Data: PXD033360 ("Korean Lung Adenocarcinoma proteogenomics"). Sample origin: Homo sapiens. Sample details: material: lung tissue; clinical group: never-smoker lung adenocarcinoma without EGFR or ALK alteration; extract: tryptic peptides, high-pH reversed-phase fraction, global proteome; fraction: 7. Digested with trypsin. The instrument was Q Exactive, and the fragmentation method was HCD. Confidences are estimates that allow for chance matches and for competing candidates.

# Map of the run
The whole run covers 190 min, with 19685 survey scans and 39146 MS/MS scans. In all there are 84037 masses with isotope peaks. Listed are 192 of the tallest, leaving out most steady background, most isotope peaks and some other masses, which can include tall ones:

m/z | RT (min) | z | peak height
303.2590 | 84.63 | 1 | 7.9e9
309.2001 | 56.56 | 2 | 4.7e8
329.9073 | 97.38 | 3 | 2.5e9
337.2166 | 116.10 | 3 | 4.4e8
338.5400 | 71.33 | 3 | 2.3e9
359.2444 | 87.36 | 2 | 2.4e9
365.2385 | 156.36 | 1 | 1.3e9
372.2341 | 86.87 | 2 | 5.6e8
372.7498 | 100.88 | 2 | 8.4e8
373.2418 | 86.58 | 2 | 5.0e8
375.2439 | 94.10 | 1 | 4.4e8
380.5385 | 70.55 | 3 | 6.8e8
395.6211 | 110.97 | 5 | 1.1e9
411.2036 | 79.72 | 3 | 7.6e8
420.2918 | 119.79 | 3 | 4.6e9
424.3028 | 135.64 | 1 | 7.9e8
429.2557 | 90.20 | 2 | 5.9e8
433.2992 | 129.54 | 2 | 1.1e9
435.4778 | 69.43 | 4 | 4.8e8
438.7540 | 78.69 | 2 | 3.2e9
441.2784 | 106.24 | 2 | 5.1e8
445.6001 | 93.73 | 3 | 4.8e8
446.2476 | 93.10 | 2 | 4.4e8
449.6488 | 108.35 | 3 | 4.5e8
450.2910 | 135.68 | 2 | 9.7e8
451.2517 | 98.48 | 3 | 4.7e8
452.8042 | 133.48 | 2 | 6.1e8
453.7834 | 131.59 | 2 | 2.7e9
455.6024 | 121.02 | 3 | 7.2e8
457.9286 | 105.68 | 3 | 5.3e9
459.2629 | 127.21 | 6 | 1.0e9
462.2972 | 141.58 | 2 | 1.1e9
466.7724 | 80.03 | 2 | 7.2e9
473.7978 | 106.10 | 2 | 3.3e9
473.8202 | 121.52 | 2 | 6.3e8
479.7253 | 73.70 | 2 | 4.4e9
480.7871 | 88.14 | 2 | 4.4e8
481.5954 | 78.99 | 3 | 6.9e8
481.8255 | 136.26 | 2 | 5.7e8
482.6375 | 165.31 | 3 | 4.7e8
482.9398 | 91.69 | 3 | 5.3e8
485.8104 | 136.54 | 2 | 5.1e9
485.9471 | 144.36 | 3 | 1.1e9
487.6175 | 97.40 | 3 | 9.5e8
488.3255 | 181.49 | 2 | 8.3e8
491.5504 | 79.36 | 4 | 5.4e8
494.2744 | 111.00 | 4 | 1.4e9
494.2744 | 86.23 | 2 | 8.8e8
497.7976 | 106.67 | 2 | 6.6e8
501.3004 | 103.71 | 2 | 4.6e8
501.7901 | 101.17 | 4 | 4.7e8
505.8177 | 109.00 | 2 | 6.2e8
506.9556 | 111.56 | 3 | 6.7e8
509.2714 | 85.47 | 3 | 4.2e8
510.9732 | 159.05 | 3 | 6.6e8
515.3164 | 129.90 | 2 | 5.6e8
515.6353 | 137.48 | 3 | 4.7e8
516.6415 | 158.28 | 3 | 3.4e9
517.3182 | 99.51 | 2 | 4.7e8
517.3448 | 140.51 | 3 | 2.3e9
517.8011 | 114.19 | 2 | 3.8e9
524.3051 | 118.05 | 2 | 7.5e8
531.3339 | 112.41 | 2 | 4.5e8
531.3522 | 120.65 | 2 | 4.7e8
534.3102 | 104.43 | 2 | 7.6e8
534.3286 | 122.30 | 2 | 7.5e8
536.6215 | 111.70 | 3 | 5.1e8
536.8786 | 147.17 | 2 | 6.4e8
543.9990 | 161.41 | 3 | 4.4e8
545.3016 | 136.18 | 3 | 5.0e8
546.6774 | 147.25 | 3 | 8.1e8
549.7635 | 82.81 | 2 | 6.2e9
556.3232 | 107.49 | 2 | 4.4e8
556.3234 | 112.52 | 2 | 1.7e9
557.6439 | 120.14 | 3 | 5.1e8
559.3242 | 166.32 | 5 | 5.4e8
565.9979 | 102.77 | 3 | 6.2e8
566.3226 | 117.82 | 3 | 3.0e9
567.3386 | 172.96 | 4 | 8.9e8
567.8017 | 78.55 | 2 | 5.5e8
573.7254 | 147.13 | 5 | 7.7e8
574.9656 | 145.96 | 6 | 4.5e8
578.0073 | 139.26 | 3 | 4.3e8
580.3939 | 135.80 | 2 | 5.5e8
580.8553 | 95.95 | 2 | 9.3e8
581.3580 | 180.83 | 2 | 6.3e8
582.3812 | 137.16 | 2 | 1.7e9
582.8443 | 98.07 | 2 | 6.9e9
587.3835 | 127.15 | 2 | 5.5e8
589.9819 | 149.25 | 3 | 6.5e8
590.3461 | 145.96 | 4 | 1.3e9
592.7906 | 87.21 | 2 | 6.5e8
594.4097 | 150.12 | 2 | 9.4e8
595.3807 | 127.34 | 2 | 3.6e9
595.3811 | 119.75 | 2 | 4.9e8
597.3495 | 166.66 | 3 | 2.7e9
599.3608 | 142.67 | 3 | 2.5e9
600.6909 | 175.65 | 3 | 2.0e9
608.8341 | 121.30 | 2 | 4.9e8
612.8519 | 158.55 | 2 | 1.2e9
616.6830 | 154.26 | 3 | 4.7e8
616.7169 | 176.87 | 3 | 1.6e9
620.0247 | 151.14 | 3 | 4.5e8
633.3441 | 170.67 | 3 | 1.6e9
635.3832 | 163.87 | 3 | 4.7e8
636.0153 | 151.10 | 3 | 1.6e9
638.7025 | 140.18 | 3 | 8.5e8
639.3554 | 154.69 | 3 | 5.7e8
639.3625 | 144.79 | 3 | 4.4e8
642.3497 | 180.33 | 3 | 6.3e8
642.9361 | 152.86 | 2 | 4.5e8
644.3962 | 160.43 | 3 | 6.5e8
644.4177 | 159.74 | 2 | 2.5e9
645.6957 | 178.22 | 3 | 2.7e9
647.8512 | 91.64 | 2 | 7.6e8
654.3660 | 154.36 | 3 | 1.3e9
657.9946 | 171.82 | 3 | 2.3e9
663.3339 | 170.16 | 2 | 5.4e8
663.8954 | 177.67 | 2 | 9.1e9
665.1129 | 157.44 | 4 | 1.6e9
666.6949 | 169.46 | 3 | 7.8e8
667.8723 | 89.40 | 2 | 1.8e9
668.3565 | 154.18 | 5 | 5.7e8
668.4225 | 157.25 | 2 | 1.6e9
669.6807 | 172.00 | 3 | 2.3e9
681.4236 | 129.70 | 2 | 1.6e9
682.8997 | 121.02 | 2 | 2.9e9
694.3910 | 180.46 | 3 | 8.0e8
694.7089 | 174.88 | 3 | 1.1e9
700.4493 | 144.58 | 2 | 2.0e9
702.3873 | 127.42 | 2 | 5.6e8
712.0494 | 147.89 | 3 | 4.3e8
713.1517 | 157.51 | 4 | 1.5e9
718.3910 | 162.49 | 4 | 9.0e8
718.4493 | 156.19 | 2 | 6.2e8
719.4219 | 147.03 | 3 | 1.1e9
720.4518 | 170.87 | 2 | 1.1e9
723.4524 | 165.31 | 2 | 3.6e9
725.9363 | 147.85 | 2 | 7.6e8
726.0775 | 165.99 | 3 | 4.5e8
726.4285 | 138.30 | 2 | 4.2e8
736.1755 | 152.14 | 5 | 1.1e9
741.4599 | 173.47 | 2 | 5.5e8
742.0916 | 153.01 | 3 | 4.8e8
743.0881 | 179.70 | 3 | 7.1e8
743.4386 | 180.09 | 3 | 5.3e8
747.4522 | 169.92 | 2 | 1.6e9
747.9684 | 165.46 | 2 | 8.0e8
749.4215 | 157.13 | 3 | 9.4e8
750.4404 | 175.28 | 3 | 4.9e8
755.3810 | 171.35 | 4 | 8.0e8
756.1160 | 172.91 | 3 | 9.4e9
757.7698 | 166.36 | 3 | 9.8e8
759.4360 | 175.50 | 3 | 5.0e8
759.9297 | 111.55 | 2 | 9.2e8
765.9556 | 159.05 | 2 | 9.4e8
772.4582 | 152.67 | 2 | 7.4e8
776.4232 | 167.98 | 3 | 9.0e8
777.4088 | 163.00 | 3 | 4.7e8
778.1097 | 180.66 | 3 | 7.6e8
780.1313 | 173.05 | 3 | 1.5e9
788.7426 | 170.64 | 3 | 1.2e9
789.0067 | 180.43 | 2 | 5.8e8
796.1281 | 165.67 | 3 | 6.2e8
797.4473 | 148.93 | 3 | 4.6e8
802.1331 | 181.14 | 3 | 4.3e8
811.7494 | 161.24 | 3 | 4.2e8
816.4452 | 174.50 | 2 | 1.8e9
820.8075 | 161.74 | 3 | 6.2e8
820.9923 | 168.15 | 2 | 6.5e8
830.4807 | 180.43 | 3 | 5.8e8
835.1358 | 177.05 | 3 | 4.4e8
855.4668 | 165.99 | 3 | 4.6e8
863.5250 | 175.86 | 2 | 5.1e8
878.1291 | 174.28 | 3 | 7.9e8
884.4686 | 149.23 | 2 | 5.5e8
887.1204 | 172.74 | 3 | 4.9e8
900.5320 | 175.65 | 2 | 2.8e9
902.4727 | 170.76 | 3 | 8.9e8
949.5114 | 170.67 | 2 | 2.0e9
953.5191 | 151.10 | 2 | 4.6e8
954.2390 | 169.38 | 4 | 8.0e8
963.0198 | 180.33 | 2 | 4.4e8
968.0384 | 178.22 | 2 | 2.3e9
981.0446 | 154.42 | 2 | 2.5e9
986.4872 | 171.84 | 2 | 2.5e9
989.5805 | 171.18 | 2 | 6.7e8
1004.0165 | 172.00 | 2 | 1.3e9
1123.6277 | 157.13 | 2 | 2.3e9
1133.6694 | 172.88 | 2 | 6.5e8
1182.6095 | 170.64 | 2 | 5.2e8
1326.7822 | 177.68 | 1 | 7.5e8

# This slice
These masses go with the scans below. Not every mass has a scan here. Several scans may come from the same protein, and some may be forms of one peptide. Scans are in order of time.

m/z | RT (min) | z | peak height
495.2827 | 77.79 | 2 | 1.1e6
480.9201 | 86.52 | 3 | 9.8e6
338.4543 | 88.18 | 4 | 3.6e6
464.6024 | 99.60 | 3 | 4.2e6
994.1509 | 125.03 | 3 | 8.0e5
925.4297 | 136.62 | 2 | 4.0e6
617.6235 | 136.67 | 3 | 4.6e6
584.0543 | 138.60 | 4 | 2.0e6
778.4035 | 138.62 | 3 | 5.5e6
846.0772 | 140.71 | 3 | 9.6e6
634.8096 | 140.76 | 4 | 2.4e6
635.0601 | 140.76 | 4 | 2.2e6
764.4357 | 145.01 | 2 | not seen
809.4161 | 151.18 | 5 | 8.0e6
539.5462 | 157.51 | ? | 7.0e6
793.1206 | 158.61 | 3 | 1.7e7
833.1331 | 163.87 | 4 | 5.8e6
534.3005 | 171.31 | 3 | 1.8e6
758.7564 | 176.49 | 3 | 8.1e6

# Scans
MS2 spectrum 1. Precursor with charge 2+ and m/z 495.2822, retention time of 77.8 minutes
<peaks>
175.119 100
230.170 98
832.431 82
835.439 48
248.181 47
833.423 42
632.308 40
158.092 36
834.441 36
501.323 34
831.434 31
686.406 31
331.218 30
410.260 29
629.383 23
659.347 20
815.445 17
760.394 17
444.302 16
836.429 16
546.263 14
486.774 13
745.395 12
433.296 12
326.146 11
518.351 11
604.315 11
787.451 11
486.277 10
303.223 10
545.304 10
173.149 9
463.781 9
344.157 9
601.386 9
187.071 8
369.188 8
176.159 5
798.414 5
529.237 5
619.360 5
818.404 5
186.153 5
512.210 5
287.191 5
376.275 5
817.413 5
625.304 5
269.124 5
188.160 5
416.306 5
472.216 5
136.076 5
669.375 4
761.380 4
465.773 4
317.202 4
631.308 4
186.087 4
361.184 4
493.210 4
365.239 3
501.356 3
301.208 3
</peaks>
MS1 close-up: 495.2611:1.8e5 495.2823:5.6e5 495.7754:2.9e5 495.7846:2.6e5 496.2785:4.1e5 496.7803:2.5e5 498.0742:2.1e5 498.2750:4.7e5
Peak labels:
y1: 175.12
y3: 361.18
y5: 546.26
y6: 659.35
b1: 331.22
b2: 444.30
b3: 501.32
b4: 629.38
b5: 686.41
b6: 815.45
y1-NH3: 158.09
y3-NH3: 344.16
y4-NH3: 472.22
y5-NH3: 529.24
b5-NH3: 669.38
b6-NH3: 798.41
a1: 303.22
a2: 416.31
a4: 601.39
a6: 787.45
p-H2O++: 486.28
p-NH3++: 486.77
cleaved tag: 230.17
Candidates:
1. (tmt)-TLGQGER, probability 98%

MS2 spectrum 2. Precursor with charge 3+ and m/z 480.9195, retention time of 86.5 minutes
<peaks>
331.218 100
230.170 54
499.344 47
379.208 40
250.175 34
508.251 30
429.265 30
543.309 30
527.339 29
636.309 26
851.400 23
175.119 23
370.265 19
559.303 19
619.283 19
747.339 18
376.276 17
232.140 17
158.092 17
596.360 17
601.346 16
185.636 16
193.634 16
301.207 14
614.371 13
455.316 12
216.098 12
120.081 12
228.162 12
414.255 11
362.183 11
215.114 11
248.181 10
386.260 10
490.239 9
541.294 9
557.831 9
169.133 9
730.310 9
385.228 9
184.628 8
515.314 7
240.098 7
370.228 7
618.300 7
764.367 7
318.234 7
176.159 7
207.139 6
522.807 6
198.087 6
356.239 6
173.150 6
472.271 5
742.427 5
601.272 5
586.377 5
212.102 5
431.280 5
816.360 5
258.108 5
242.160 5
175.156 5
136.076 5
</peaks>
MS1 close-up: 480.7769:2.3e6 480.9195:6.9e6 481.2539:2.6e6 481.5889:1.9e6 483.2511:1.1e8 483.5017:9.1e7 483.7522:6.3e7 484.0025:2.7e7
Peak labels: nothing assigned
Candidates: unassigned

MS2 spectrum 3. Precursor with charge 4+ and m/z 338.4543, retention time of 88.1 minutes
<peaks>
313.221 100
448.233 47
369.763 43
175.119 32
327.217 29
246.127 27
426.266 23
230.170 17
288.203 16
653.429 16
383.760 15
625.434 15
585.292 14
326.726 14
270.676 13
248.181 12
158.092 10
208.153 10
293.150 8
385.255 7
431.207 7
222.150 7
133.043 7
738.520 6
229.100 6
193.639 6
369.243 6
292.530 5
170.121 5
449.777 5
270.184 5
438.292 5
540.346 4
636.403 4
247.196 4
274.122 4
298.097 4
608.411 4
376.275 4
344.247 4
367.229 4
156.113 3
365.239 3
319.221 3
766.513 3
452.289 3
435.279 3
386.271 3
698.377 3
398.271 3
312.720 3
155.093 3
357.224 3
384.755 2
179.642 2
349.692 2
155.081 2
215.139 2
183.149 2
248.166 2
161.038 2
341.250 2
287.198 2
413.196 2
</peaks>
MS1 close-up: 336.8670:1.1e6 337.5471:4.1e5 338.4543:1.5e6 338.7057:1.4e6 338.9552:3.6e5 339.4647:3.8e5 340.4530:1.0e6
Peak labels:
y1: 175.12
y2: 288.20
y3: 448.23
y4: 585.29
y4++: 293.15
y5: 698.38
y5++: 349.69
b1: 386.27
b1++: 193.64
b2++: 222.15
b3: 540.35
b3++: 270.68
b4: 653.43
b4++: 327.22
b5: 766.51
b5++: 383.76
b6++: 452.29
y1-NH3: 158.09
y3-NH3: 431.21
b2-NH3: 426.27
b4-NH3: 636.40
a4: 625.43
a5: 738.52
internal-GP: 155.08
internal-C(cam)L-CO: 246.13
internal-C(cam)L: 274.12
internal-HC(cam): 298.10
imm(C(cam)): 133.04
cleaved tag: 230.17
Candidates:
1. (tmt)-RGPLLHC(cam)LR, probability 99%

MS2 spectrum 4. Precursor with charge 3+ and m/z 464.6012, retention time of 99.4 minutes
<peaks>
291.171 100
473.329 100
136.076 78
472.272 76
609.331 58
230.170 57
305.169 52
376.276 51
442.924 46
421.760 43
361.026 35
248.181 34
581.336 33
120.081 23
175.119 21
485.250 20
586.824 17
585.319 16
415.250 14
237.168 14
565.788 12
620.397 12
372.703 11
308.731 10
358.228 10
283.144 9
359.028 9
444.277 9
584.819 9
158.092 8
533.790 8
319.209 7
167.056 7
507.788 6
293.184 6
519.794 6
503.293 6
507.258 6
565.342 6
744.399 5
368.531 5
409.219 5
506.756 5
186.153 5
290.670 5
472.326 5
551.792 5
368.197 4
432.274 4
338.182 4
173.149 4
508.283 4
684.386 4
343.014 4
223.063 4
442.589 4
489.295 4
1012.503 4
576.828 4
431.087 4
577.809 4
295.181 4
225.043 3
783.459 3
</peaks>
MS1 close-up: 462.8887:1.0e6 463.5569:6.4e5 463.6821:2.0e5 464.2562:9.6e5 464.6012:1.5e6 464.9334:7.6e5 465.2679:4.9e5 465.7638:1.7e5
Peak labels:
y1: 376.28
y2: 473.33
y2++: 237.17
y3: 620.40
y4: 783.46
b1: 358.23
b2: 415.25
b3: 472.27
b4: 609.33
b4++: 305.17
a3: 444.28
a4: 581.34
imm(F): 120.08
imm(Y): 136.08
cleaved tag: 230.17
Candidates:
1. (tmt)-QGGHYFPK(tmt), probability 99%

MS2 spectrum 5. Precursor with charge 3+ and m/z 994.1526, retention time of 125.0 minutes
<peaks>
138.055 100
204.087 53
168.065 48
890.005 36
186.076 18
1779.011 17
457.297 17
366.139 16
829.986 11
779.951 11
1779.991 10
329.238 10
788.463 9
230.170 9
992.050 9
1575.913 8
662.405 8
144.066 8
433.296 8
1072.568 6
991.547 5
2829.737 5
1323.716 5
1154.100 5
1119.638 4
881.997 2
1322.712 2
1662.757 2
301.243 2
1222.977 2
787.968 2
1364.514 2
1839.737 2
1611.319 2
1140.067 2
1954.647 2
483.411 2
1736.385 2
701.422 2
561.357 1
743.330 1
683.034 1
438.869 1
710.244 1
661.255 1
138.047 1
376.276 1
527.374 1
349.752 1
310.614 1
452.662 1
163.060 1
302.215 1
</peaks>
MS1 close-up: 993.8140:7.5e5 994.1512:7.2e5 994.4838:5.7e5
Peak labels:
y1: 376.28
y2: 433.30
y3: 561.36
y4: 662.41
y8: 1119.64
b1: 329.24
b2: 457.30
b4: 701.42
a1: 301.24
HexNAc fragment oxonium: 138.06
HexNAc fragment oxonium: 144.07
HexNAc-2H2O oxonium: 168.07
HexNAc-H2O oxonium: 186.08
HexNAc oxonium: 204.09
HexHexNAc oxonium: 366.14
Y0++: 788.46
Y1++: 890.01
Y2++: 991.55
Y3++: 1072.57
Y0: 1575.91
Y1: 1779.01
cleaved tag: 230.17
Y2++ 13C: 992.05
Candidates:
1. (tmt)-VQPFNVTQGK(tmt) plus an N-glycan near 1404 Da; its composition is open, taking the precursor as the M+1 isotope peak, probability 90%

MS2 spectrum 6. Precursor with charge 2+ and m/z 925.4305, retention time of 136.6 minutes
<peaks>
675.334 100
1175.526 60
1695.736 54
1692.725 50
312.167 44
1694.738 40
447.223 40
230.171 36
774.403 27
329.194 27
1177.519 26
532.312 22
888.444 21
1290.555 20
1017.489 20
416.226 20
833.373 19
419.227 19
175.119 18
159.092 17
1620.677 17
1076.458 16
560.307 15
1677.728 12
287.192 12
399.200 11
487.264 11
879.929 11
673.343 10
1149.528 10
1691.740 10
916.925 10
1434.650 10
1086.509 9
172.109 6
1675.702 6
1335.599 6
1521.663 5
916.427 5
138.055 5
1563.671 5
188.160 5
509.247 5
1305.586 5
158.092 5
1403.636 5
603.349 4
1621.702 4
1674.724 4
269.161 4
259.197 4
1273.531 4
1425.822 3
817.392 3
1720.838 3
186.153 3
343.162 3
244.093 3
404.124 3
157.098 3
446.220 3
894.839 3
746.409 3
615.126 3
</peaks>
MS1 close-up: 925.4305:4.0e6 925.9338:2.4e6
Peak labels:
y1: 175.12
y3: 329.19
y4: 416.23
y5: 487.26
y6: 673.34
y7: 833.37
y9: 1076.46
y10: 1175.53
y11: 1290.56
y12: 1403.64
y13: 1563.67
b1: 287.19
b2: 447.22
b3: 560.31
b4: 675.33
b5: 774.40
b6: 888.44
b7: 1017.49
b8: 1177.52
b11: 1521.66
y1-NH3: 158.09
y3-NH3: 312.17
y4-NH3: 399.20
y11-NH3: 1273.53
a1: 259.20
a2: 419.23
a3: 532.31
a5: 746.41
a8: 1149.53
p-H2O++: 916.43
p-NH3++: 916.93
internal-NE: 244.09
internal-VNE: 343.16
internal-NEC(cam): 404.12
imm(W): 159.09
cleaved tag: 230.17
Candidates:
1. (tmt)-GC(cam)IDVNEC(cam)WASPGR, probability 99%

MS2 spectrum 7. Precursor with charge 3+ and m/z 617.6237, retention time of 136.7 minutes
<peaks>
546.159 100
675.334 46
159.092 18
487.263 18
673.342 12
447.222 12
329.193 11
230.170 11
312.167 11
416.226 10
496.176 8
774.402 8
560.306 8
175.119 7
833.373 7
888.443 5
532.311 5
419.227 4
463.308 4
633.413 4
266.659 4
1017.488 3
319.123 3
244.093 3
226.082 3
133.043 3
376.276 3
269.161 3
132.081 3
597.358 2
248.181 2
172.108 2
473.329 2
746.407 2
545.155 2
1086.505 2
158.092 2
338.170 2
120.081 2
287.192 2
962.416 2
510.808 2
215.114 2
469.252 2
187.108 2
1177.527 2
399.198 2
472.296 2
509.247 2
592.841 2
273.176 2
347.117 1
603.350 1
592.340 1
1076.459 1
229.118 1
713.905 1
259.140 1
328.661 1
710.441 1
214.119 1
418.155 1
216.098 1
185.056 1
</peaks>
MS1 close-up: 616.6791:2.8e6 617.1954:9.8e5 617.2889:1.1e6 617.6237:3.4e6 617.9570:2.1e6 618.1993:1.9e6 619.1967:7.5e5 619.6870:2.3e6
Peak labels:
y1: 175.12
y3: 329.19
y4: 416.23
y5: 487.26
y6: 673.34
y7: 833.37
y8: 962.42
y9: 1076.46
b1: 287.19
b2: 447.22
b3: 560.31
b4: 675.33
b5: 774.40
b6: 888.44
b7: 1017.49
b8: 1177.53
y1-NH3: 158.09
y2-NH3: 215.11
y3-NH3: 312.17
y4-NH3: 399.20
y5-H2O: 469.25
y6-NH3++: 328.66
a2: 419.23
a3: 532.31
a5: 746.41
internal-VN: 214.12
internal-NE-CO: 216.10
internal-NE-H2O: 226.08
internal-ID: 229.12
internal-NE: 244.09
internal-C(cam)W-CO: 319.12
internal-C(cam)W: 347.12
internal-C(cam)WA: 418.16
imm(C(cam)): 133.04
imm(W): 159.09
cleaved tag: 230.17
Candidates:
1. (tmt)-GC(cam)IDVNEC(cam)WASPGR as its M+1 isotope, probability 99%

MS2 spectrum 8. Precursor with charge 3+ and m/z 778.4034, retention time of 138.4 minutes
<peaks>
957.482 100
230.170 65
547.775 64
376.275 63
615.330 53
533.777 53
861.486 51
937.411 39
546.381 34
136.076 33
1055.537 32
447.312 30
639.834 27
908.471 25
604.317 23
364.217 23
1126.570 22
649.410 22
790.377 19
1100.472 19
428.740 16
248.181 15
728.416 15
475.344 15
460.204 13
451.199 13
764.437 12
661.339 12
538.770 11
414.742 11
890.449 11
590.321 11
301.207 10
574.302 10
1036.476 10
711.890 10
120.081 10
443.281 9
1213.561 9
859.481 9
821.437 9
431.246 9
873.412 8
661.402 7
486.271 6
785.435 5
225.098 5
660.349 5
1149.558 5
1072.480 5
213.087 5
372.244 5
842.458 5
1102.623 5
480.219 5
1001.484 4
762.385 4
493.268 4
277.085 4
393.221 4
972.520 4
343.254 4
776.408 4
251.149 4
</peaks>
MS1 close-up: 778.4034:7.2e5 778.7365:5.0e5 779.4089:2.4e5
Peak labels:
y1: 376.28
y2: 447.31
y3: 546.38
y4: 661.40
y5: 821.44
y6: 908.47
y7: 1055.54
y8: 1126.57
b1: 301.21
b2: 372.24
b3: 443.28
b5: 615.33
b6: 728.42
b7: 785.44
b8: 842.46
b9: 957.48
b10++: 547.78
b11++: 604.32
b12++: 639.83
b10-H2O++: 538.77
internal-HL: 251.15
imm(F): 120.08
cleaved tag: 230.17
Candidates:
1. (tmt)-AAAGDLGGDHLAFSC(cam)DVAK(tmt), probability 99%

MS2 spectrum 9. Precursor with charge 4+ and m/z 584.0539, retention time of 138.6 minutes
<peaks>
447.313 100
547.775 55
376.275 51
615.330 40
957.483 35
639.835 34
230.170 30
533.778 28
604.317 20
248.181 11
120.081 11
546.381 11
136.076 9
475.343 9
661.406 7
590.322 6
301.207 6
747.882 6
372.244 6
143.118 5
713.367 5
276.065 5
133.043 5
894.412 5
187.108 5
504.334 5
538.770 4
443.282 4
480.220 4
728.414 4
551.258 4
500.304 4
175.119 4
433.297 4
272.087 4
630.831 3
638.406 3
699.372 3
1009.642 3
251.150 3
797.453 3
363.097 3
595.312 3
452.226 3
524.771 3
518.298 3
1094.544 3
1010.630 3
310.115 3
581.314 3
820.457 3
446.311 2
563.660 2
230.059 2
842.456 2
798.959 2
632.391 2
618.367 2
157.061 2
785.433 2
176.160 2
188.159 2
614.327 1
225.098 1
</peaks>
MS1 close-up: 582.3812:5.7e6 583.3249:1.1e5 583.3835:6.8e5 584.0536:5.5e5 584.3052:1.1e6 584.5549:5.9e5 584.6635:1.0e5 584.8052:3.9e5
The same neutral mass as scan 8, in a different charge state and at about the same time. Shared peaks include that scan's b9, b10++, b11++, b12++, y1, y2, y3 and y4.
Peak labels:
y1: 376.28
y2: 447.31
y3: 546.38
y4: 661.41
b1: 301.21
b2: 372.24
b3: 443.28
b4: 500.30
b5: 615.33
b6: 728.41
b7: 785.43
b8: 842.46
b9: 957.48
b10: 1094.54
b10++: 547.78
b11++: 604.32
b12++: 639.84
b13++: 713.37
b16++: 894.41
b10-H2O++: 538.77
b11-H2O++: 595.31
b12-H2O++: 630.83
b14-H2O++: 747.88
internal-HL: 251.15
internal-C(cam)D: 276.07
internal-GDH: 310.12
internal-SC(cam)D: 363.10
imm(F): 120.08
imm(C(cam)): 133.04
cleaved tag: 230.17
Candidates:
1. (tmt)-AAAGDLGGDHLAFSC(cam)DVAK(tmt), probability 99%

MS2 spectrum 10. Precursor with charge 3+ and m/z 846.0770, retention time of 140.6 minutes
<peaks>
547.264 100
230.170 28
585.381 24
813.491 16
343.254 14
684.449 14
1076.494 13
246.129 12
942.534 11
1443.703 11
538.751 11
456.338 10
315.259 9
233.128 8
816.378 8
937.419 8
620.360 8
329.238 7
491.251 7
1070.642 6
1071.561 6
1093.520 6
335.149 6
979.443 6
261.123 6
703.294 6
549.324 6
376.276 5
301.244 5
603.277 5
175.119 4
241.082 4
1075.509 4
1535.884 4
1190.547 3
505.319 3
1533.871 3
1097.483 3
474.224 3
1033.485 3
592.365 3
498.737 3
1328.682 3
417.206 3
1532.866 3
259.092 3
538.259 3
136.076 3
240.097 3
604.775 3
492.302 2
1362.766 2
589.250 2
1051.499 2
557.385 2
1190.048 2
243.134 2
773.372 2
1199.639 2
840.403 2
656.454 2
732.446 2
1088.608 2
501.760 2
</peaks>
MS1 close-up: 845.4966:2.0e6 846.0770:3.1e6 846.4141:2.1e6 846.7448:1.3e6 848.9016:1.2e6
Peak labels:
y1: 175.12
y2: 335.15
y3: 491.25
y3++: 246.13
y6++: 417.21
y7++: 498.74
y8: 1093.52
y8++: 547.26
y9++: 604.78
y17++: 1097.48
b1: 343.25
b2: 456.34
b3: 585.38
b4: 684.45
b5: 813.49
b6: 942.53
b8: 1199.64
b9: 1328.68
b10: 1443.70
y3-NH3: 474.22
y4-NH3: 589.25
y5-NH3: 703.29
y6-NH3: 816.38
y7-NH3: 979.44
y8-H2O: 1075.51
y8-NH3: 1076.49
y8-H2O++: 538.26
y8-NH3++: 538.75
y9-H2O: 1190.55
a1: 315.26
a3: 557.39
a4: 656.45
p-NH3+++: 840.40
internal-PY-CO: 233.13
internal-EE-H2O: 241.08
internal-IE: 243.13
internal-EE: 259.09
internal-PY: 261.12
internal-PYLND: 603.28
imm(Y): 136.08
cleaved tag: 230.17
Candidates:
1. (tmt)-IIEVEEEQEDPYLNDRC(cam)R, probability 99%

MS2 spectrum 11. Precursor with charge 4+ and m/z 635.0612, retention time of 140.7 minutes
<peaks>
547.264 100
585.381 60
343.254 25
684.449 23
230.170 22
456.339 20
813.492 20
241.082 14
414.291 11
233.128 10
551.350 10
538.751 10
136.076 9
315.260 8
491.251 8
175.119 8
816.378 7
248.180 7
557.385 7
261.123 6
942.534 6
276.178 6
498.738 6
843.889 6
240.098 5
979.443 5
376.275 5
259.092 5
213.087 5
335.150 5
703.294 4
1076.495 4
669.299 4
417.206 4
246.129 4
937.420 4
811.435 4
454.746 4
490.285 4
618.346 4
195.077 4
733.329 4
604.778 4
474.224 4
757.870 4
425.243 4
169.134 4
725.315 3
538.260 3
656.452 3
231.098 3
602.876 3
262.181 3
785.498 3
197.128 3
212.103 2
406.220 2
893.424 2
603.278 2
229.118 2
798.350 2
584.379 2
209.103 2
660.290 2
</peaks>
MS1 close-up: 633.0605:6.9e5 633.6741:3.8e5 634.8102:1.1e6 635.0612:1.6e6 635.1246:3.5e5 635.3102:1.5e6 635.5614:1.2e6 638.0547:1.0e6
Peak labels:
y1: 175.12
y2: 335.15
y3: 491.25
y3++: 246.13
y6++: 417.21
y7++: 498.74
y8++: 547.26
y9++: 604.78
y10++: 669.30
y11++: 733.33
b1: 343.25
b2: 456.34
b3: 585.38
b4: 684.45
b5: 813.49
b6: 942.53
y3-NH3: 474.22
y5-NH3: 703.29
y6-NH3: 816.38
y7-NH3: 979.44
y8-NH3: 1076.50
y8-H2O++: 538.26
y8-NH3++: 538.75
y10-H2O++: 660.29
a1: 315.26
a3: 557.39
a4: 656.45
a5: 785.50
internal-DP: 213.09
internal-EV: 229.12
internal-EE-CO: 231.10
internal-PY-CO: 233.13
internal-EE-H2O: 241.08
internal-EE: 259.09
internal-PY: 261.12
internal-PYLND: 603.28
imm(Y): 136.08
cleaved tag: 230.17
Candidates:
1. (tmt)-IIEVEEEQEDPYLNDRC(cam)R as its M+1 isotope, probability 99%

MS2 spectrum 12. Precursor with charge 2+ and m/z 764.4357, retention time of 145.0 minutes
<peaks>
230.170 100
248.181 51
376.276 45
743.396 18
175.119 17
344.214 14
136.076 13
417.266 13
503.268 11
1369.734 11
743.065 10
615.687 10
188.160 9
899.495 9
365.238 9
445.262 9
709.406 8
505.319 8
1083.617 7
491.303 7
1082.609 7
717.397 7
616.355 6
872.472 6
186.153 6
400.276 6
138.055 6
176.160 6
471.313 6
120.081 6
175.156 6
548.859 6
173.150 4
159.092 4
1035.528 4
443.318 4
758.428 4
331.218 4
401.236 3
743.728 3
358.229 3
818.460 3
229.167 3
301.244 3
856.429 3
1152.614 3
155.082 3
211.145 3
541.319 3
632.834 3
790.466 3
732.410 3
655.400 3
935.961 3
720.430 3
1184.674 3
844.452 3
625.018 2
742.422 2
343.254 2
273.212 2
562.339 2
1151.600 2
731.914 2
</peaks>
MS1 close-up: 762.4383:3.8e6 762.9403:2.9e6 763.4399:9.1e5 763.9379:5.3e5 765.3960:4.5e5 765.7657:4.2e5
Peak labels:
y1: 376.28
y2: 491.30
y3: 562.34
y4: 709.41
y5: 872.47
y7: 1082.61
b1: 344.21
b2: 445.26
b4: 655.40
b5: 818.46
b8: 1151.60
a2: 417.27
a5: 790.47
imm(F): 120.08
imm(Y): 136.08
cleaved tag: 230.17
y7 13C: 1083.62
b8 13C: 1152.61
Candidates:
1. (tmt)-NTPLYFADK(tmt) as its M+1 isotope, probability 99%

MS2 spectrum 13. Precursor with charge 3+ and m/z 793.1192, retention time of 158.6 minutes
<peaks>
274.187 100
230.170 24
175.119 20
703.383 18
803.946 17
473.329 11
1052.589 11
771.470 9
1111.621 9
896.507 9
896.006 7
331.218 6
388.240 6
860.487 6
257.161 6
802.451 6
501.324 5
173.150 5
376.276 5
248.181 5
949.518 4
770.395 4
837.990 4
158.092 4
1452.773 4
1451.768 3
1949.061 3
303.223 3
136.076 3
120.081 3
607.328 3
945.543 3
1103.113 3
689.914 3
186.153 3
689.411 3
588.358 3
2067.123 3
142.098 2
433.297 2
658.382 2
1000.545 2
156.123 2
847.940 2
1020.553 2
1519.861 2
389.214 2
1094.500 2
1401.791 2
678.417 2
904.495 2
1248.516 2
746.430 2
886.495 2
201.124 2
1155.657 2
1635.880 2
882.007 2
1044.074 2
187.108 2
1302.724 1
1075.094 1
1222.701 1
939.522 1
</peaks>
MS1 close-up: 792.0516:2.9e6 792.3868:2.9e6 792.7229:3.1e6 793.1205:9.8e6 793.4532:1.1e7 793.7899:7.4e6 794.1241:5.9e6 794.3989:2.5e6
Peak labels:
y1: 175.12
y2: 274.19
y3: 389.21
y6: 658.38
y7: 771.47
y8: 886.50
y9: 1000.55
y13++: 837.99
b1: 331.22
b2: 388.24
b3: 501.32
b4: 588.36
b5: 703.38
b6: 802.45
b7: 949.52
b8: 1020.55
b9++: 689.41
b10++: 746.43
b11++: 803.95
b12++: 860.49
b13++: 896.01
b14++: 945.54
b16++: 1052.59
y1-NH3: 158.09
y2-NH3: 257.16
b16-NH3++: 1044.07
a1: 303.22
a3: 473.33
internal-IS: 201.12
imm(F): 120.08
cleaved tag: 230.17
b9++ 13C: 689.91
b13++ 13C: 896.51
Candidates:
1. (tmt)-TGISDVFAK(tmt)NDLAVVDVR, probability 99%

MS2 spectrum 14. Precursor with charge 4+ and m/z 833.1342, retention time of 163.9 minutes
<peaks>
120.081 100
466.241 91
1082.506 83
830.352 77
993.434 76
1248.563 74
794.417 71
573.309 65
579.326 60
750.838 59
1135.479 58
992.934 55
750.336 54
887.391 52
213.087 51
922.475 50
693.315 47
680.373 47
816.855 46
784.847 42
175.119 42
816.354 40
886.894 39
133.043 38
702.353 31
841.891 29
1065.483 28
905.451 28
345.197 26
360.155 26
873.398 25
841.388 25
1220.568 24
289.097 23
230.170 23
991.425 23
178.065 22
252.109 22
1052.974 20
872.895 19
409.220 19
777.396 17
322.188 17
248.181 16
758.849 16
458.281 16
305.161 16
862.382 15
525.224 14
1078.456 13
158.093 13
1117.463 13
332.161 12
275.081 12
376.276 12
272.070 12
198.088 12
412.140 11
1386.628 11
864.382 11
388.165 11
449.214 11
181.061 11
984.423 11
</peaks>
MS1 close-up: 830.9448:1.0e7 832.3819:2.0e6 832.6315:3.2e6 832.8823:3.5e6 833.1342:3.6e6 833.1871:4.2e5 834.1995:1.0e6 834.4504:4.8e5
Peak labels:
y1: 175.12
y2: 322.19
y3: 409.22
y4: 466.24
y5: 579.33
y6: 680.37
y7: 794.42
y8: 922.48
y9: 1082.51
b1: 345.20
b2: 458.28
b3: 573.31
b4: 702.35
b5: 862.38
b6: 991.43
b7: 1078.46
b8: 1135.48
b9: 1248.56
b10++: 693.32
b11++: 750.34
b12++: 830.35
b13++: 886.89
b15++: 992.93
y1-NH3: 158.09
y2-NH3: 305.16
y4-NH3: 449.21
y7-NH3: 777.40
y8-NH3: 905.45
y9-NH3: 1065.48
b8-H2O: 1117.46
b15-NH3++: 984.42
a9: 1220.57
internal-PD: 213.09
internal-HN: 252.11
internal-NC(cam): 275.08
internal-C(cam)Q: 289.10
internal-PDF: 360.16
internal-NC(cam)L: 388.17
internal-HNC(cam): 412.14
internal-IHNC(cam): 525.22
imm(F): 120.08
imm(C(cam)): 133.04
cleaved tag: 230.17
b11++ 13C: 750.84
b13++ 13C: 887.39
b15++ 13C: 993.43
Candidates:
1. (tmt)-DIDEC(cam)ESGIHNC(cam)LPDFIC(cam)QNTLGSFR as its M+3 isotope, probability 99%

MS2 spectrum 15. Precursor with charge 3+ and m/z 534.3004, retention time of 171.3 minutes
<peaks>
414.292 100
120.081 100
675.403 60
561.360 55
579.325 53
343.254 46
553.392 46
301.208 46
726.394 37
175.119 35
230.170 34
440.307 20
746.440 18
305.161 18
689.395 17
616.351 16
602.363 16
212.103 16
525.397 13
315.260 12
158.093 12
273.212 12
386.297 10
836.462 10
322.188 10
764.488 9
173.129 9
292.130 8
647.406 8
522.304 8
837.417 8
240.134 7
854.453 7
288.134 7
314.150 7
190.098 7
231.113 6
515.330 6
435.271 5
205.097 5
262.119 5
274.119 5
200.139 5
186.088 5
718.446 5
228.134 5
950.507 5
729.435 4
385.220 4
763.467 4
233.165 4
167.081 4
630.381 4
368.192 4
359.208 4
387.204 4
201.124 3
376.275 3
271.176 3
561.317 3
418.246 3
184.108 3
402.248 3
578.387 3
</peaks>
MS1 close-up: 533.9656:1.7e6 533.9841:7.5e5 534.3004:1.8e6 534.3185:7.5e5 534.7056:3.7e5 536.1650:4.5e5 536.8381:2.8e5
Peak labels:
y1: 175.12
y2: 322.19
y3: 435.27
y4: 522.30
y5: 579.33
y6: 726.39
y7: 854.45
b1: 301.21
b2: 414.29
b3: 561.36
b4: 675.40
b5: 746.44
y1-NH3: 158.09
y2-NH3: 305.16
y3-NH3: 418.25
y5-H2O: 561.32
a1: 273.21
a2: 386.30
a4: 647.41
a5: 718.45
internal-SI-CO: 173.13
internal-NA: 186.09
internal-SI: 201.12
internal-FG: 205.10
internal-FN: 262.12
internal-FGS-H2O: 274.12
internal-FGS: 292.13
imm(F): 120.08
cleaved tag: 230.17
Candidates:
1. (tmt)-ALFNAQFGSIFR as its M+1 isotope, probability 99%

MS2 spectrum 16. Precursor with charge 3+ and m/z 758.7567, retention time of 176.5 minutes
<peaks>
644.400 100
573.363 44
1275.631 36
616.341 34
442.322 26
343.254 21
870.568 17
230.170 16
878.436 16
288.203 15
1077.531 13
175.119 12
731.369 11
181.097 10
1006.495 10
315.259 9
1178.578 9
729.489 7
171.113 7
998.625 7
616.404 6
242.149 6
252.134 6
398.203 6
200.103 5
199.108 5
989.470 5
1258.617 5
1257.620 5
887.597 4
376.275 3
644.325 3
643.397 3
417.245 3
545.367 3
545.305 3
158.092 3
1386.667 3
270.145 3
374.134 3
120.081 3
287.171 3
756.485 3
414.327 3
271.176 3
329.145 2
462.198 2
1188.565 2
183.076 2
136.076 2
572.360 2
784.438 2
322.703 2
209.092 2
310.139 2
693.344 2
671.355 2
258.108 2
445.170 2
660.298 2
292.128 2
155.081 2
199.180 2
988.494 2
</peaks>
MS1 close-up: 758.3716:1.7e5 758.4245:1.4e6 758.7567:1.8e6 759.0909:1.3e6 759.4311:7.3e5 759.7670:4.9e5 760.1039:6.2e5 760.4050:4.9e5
Peak labels:
y1: 175.12
y2: 288.20
y3: 417.25
y4: 545.31
y5: 616.34
y6: 731.37
y7: 878.44
y8: 1006.50
y9: 1077.53
y10: 1178.58
y11: 1275.63
b1: 343.25
b2: 442.32
b3: 573.36
b4: 644.40
b6: 870.57
b7: 998.63
y1-NH3: 158.09
y2-NH3: 271.18
y8-NH3: 989.47
y11-H2O: 1257.62
y11-NH3: 1258.62
y12-NH3: 1386.67
y12-H2O++: 693.34
a1: 315.26
a2: 414.33
a3: 545.37
a4: 616.40
internal-PT-CO: 171.11
internal-PT-H2O: 181.10
internal-PT: 199.11
internal-AQ: 200.10
internal-LQ: 242.15
internal-PTA-H2O: 252.13
internal-QE: 258.11
internal-PTA: 270.15
internal-AQE: 329.15
internal-QPTA: 398.20
internal-AQFD: 462.20
internal-PTAQFD: 660.30
imm(F): 120.08
cleaved tag: 230.17
Candidates:
1. (tmt)-IVMALLQPTAQFDAQELR as its M+1 isotope, probability 99%

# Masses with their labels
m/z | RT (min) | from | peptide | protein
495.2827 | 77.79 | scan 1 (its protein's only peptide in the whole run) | (tmt)-TLGQGER | PLEKHA7 (rests on one peptide)
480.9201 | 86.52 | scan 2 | unassigned | -
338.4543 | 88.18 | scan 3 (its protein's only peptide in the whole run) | (tmt)-RGPLLHC(cam)LR | SLC27A3 (rests on one peptide)
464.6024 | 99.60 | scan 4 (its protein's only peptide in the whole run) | (tmt)-QGGHYFPK(tmt) | GATM (rests on one peptide)
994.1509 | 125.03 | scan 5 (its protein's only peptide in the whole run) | (tmt)-VQPFNVTQGK(tmt) with an N-glycan of about 1404 Da, composition not settled, taking the precursor as the M+1 isotope peak | LAMP2 (rests on one peptide)
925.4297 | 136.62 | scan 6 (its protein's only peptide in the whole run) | (tmt)-GC(cam)IDVNEC(cam)WASPGR | FBLN2 (rests on one peptide)
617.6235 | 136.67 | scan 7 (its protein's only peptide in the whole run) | (tmt)-GC(cam)IDVNEC(cam)WASPGR as its M+1 isotope | FBLN2 (rests on one peptide)
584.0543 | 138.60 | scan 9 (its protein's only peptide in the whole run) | (tmt)-AAAGDLGGDHLAFSC(cam)DVAK(tmt) | CBR4 (rests on one peptide)
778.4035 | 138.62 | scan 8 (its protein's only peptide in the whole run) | (tmt)-AAAGDLGGDHLAFSC(cam)DVAK(tmt) | CBR4 (rests on one peptide)
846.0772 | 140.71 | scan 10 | (tmt)-IIEVEEEQEDPYLNDRC(cam)R | FBLN1
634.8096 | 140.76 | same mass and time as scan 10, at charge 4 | (tmt)-IIEVEEEQEDPYLNDRC(cam)R | FBLN1
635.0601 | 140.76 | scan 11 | (tmt)-IIEVEEEQEDPYLNDRC(cam)R as its M+1 isotope | FBLN1
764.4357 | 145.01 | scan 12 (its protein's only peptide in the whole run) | (tmt)-NTPLYFADK(tmt) as its M+1 isotope | ANXA9 (rests on one peptide)
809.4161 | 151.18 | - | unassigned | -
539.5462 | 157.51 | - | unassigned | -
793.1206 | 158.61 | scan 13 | (tmt)-TGISDVFAK(tmt)NDLAVVDVR | NCL
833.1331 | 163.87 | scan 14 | (tmt)-DIDEC(cam)ESGIHNC(cam)LPDFIC(cam)QNTLGSFR as its M+3 isotope | FBLN1
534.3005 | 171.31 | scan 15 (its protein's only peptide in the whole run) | (tmt)-ALFNAQFGSIFR as its M+1 isotope | NT5DC2 (rests on one peptide)
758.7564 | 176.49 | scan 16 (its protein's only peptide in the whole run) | (tmt)-IVMALLQPTAQFDAQELR as its M+1 isotope | ANXA9 (rests on one peptide)

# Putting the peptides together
- Scans 10, 11 and 14: 2 peptides of Fibulin-1 (FBLN1, P23142). These scans cover residues 164-181 and 262-287 of its 703 residues.
- Scans 12 and 16: 2 peptides of Annexin A9 (ANXA9, O76027). These scans cover residues 106-123 and 270-278 of its 345 residues.